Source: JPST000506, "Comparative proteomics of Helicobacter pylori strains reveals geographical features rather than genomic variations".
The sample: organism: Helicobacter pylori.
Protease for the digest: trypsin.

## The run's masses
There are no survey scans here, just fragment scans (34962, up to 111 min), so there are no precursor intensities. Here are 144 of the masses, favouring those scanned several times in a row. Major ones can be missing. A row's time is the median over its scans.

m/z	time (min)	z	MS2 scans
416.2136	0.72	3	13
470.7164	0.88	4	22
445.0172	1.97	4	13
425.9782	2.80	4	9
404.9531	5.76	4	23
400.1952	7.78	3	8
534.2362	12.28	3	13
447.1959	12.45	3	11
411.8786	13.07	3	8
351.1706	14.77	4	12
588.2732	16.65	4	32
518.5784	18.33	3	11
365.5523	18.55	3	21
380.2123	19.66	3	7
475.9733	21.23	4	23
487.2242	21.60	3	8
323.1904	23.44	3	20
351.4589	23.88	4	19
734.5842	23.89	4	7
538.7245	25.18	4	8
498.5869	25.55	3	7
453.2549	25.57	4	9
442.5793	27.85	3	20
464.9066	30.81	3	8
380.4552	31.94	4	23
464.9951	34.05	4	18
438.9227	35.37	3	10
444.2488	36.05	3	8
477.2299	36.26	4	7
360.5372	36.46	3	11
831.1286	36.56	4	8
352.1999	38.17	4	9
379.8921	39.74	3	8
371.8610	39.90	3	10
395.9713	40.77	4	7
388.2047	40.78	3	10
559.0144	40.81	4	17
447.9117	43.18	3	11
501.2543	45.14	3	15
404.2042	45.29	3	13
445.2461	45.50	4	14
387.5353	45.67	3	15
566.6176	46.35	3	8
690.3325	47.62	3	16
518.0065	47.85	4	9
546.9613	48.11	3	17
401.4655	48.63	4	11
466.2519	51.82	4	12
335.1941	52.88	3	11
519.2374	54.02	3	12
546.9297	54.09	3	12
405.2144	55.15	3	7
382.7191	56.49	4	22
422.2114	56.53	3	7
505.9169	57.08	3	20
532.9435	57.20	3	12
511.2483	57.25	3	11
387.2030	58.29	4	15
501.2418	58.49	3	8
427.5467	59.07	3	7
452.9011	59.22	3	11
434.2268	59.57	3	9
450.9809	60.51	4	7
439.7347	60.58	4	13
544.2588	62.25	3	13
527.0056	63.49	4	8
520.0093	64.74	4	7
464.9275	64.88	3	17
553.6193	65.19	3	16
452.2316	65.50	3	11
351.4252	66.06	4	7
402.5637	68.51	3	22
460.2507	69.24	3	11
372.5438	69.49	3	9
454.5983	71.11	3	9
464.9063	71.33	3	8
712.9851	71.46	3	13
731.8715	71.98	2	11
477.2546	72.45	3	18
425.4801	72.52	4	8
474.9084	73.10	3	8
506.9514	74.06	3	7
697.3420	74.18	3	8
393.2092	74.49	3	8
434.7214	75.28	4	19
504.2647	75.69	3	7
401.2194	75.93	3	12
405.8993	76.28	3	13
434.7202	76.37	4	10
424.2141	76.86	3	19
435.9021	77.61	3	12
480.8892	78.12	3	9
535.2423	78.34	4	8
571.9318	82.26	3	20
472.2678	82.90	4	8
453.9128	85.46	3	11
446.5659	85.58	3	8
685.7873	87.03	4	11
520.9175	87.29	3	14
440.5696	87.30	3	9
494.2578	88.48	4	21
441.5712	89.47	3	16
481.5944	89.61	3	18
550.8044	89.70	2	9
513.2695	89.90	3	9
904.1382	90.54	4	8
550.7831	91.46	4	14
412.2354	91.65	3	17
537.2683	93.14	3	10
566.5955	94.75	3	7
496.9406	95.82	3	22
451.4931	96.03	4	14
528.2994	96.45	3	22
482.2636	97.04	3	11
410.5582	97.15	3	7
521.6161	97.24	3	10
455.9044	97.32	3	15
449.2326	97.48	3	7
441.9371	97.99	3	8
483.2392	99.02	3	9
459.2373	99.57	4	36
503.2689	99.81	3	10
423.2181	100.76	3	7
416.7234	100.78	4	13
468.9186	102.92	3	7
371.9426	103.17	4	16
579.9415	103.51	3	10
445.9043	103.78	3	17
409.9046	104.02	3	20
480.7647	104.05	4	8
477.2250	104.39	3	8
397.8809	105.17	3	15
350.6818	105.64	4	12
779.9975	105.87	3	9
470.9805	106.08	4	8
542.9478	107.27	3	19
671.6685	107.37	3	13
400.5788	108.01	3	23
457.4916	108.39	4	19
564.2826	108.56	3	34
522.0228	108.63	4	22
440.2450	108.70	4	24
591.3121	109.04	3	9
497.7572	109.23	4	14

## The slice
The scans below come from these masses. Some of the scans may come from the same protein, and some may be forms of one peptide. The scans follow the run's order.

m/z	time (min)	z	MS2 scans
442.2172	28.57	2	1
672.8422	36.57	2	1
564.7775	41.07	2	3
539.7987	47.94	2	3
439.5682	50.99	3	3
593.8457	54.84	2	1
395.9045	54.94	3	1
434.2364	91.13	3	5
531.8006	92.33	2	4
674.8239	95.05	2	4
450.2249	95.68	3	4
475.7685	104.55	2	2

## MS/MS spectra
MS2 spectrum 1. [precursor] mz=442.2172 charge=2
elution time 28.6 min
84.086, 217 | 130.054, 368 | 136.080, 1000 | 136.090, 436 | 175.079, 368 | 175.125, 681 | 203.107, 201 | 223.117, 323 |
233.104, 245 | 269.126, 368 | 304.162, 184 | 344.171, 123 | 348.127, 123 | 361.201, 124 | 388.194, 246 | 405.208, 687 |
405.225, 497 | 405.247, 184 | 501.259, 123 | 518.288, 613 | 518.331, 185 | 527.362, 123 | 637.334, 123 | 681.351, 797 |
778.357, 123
Best match: DSYLTER (0.99)
Ion assignments:
304.162 y2
405.208 y3
518.288 y4
681.351 y5
501.259 y4-17

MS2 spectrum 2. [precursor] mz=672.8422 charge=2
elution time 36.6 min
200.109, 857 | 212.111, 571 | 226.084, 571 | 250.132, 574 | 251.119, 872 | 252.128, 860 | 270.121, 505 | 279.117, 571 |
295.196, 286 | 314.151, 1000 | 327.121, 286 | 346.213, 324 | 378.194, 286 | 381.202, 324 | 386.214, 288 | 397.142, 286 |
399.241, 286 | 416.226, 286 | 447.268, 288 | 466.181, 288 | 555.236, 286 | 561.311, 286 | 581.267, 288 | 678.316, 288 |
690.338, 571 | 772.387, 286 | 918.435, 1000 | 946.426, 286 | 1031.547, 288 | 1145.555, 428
Best match: AQNIDLENTAQK (0.90)
Ion assignments:
346.213 y3
447.268 y4
561.311 y5
690.338 y6
918.435 y8
1031.547 y9
314.151 b3

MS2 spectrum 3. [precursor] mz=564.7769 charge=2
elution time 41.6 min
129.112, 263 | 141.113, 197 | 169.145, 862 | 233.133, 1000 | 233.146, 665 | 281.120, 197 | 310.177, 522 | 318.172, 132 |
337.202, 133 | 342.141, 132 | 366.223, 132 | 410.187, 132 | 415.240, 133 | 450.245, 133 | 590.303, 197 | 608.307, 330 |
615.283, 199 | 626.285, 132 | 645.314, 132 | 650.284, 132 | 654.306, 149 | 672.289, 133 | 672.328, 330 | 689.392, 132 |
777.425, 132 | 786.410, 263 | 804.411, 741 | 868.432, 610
Best match: M[Oxidation]IPVGTGM[Oxidation]YK (0.90)
Ion assignments:
310.177 y2
615.283 y5
868.432 y8
672.328 b7
608.307 y6-64
233.133 a2

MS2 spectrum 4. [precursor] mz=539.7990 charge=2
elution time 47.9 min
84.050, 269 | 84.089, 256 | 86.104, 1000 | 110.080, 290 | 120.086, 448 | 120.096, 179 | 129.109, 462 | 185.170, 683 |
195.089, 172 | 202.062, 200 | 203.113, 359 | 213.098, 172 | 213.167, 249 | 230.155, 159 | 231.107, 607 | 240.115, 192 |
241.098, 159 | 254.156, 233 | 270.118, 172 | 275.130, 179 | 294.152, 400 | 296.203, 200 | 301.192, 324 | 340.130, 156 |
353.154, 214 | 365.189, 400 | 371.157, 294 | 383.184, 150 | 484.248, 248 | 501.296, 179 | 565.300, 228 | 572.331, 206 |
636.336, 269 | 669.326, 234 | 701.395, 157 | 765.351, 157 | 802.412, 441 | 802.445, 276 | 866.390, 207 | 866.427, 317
Best match: VLTEASIAM[Oxidation]K (0.90)
Ion assignments:
294.152 y2
365.189 y3
565.300 y5
636.336 y6
866.427 y8

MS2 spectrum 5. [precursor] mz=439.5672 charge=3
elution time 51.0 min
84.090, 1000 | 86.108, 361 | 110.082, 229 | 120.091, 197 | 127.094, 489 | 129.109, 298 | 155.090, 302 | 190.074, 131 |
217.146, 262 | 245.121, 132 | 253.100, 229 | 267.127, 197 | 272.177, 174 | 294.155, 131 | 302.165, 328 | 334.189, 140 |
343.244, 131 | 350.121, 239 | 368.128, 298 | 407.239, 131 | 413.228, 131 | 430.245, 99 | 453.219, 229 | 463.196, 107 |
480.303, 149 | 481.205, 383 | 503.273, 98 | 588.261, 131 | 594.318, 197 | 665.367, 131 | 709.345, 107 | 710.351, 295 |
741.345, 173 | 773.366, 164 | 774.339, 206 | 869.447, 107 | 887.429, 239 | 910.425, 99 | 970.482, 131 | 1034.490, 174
Best match: KGPFIDDHLM[Oxidation]K (0.90)
Ion assignments:
407.239 y3
774.339 y6
887.429 y7
1034.490 y8
430.245 b4
910.425 b8

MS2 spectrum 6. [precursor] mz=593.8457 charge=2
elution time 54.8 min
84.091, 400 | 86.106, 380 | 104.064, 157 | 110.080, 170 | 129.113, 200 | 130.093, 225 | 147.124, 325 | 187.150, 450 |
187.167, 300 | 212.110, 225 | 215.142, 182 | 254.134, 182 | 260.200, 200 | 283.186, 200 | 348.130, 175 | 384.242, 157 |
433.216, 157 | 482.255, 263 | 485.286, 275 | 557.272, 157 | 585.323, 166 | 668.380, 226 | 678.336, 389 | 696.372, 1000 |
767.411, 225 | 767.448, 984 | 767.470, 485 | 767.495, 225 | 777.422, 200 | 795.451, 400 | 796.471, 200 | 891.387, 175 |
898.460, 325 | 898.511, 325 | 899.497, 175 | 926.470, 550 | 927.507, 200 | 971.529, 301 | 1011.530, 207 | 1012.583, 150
Best match: TLNRPNVMIK selected as M+1 (0.90)
Ion assignments:
260.200 y2
971.529 y8
215.142 b2
485.286 b4
696.372 b6
795.451 b7
926.470 b8
777.422 b7-18
129.113 imm. R

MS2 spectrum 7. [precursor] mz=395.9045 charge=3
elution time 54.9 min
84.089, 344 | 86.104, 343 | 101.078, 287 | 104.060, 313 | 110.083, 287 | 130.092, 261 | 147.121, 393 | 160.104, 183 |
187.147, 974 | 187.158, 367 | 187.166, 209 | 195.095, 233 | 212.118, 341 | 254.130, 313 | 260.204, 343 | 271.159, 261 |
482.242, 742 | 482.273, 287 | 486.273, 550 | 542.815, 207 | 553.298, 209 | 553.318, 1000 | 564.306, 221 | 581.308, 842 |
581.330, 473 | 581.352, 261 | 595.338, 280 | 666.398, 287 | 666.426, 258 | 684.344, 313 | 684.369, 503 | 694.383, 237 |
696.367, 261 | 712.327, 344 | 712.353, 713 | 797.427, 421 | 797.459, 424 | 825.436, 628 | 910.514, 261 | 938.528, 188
Best match: TLNRPNVMIK (0.90)
Ion assignments:
486.273 y8^2
542.815 y9^2
696.367 b6
684.369 y6-17
187.147 a2

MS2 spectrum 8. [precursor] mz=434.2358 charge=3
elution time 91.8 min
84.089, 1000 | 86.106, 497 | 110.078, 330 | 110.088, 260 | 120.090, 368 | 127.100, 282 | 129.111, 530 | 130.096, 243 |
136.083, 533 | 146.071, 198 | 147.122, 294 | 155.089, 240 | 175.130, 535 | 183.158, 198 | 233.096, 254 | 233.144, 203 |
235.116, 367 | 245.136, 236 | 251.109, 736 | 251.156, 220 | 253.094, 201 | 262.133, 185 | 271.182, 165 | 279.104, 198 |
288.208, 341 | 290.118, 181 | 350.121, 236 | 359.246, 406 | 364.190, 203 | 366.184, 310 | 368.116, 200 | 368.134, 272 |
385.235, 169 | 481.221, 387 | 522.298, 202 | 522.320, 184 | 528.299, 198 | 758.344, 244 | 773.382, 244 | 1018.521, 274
Best match: KGPFIDDHLMK (0.90)
Ion assignments:
528.299 y4
758.344 y6
1018.521 y8
773.382 b7

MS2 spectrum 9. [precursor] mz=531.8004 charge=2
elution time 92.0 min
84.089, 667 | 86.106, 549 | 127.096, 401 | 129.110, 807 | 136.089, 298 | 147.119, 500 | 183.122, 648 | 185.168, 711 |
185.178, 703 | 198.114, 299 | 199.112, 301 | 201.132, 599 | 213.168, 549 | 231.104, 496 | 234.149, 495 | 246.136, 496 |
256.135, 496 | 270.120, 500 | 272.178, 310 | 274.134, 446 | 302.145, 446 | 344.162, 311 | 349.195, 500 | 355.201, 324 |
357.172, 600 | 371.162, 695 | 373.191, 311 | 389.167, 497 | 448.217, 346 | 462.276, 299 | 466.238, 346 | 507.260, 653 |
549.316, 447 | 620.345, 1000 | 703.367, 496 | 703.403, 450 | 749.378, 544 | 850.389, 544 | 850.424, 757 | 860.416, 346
Against scan 4, this peptide measures about 16.00 Da lighter. Shifted by that mass: scan 4's y3 to 349.195, y5 to 549.316, y6 to 620.345, y8 to 850.424.
Best match: VLTEASIAMK (0.99)
Ion assignments:
349.195 y3
462.276 y4
549.316 y5
620.345 y6
749.378 y7
850.424 y8
185.168 a2
389.167 internal TEAS

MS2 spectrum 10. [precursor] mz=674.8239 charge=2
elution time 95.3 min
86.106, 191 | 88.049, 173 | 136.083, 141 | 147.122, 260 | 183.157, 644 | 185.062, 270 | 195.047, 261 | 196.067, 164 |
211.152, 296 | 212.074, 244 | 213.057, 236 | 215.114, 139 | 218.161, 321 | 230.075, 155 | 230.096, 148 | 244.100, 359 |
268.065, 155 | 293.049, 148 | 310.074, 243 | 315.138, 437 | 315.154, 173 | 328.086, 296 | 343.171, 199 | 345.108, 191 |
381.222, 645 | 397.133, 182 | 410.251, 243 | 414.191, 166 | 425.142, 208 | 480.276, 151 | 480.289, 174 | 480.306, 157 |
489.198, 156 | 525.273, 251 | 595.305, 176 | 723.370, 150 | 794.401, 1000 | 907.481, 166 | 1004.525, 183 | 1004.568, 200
Best match: DNDPIAQDVYAK (0.99)
Ion assignments:
480.276 y4
595.305 y5
723.370 y6
794.401 y7
907.481 y8
1004.525 y9
230.075 b2
345.108 b3

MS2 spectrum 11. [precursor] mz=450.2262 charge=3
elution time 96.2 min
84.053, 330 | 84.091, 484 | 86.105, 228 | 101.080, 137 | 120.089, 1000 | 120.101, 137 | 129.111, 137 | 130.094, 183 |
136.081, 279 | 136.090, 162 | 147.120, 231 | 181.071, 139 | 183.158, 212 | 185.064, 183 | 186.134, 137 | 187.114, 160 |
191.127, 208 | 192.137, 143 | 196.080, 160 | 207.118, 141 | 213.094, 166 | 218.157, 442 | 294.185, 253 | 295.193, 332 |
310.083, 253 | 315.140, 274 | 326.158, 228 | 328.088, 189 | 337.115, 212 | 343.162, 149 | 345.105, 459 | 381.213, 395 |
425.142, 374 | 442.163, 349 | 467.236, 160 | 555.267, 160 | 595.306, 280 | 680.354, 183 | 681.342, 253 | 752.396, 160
Best match: DNDPIAQDVYAK (0.90)
Ion assignments:
381.213 y3
595.306 y5
345.105 b3
442.163 b4

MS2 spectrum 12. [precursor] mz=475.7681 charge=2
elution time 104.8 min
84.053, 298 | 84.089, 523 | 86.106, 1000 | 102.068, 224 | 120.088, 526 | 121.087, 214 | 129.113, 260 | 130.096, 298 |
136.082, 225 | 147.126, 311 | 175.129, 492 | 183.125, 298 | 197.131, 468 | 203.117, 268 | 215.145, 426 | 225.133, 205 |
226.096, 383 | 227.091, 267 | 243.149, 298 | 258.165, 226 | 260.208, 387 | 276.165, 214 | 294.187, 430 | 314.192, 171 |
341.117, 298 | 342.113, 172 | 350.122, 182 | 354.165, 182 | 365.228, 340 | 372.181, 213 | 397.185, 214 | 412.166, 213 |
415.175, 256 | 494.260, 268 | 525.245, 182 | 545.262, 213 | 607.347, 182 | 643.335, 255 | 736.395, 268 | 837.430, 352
Best match: ITEIEAFK (0.99)
Ion assignments:
294.187 y2
494.260 y4
607.347 y5
736.395 y6
837.430 y7
197.131 b2-18

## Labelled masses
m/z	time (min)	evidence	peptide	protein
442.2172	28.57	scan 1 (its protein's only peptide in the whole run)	DSYLTER	Sodium:calcium antiporter (A0A438Y1Q2) (rests on one peptide)
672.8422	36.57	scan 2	AQNIDLENTAQK	tal
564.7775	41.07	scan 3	M[Oxidation]IPVGTGM[Oxidation]YK	rpoBC
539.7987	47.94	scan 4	VLTEASIAM[Oxidation]K	rpoBC
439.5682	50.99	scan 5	KGPFIDDHLM[Oxidation]K	rpsS
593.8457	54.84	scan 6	TLNRPNVMIK selected as M+1	tal
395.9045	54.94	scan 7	TLNRPNVMIK	tal
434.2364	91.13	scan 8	KGPFIDDHLMK	rpsS
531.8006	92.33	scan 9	VLTEASIAMK	rpoBC
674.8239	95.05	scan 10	DNDPIAQDVYAK	rpoBC
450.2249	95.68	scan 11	DNDPIAQDVYAK	rpoBC
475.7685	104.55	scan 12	ITEIEAFK	tal

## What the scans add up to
- Scans 2, 6, 7 and 12: 3 peptides of Transaldolase (tal, A0A6F8E8Z3). These scans cover residues 118-127, 273-280 and 285-296 of its 316 residues.
- Scans 3, 4, 9, 10 and 11: 3 peptides of Bifunctional DNA-directed RNA polymerase subunit beta-beta' (rpoBC, O25806). These scans cover residues 2449-2460, 2841-2850 and 2866-2875 of its 2890 residues.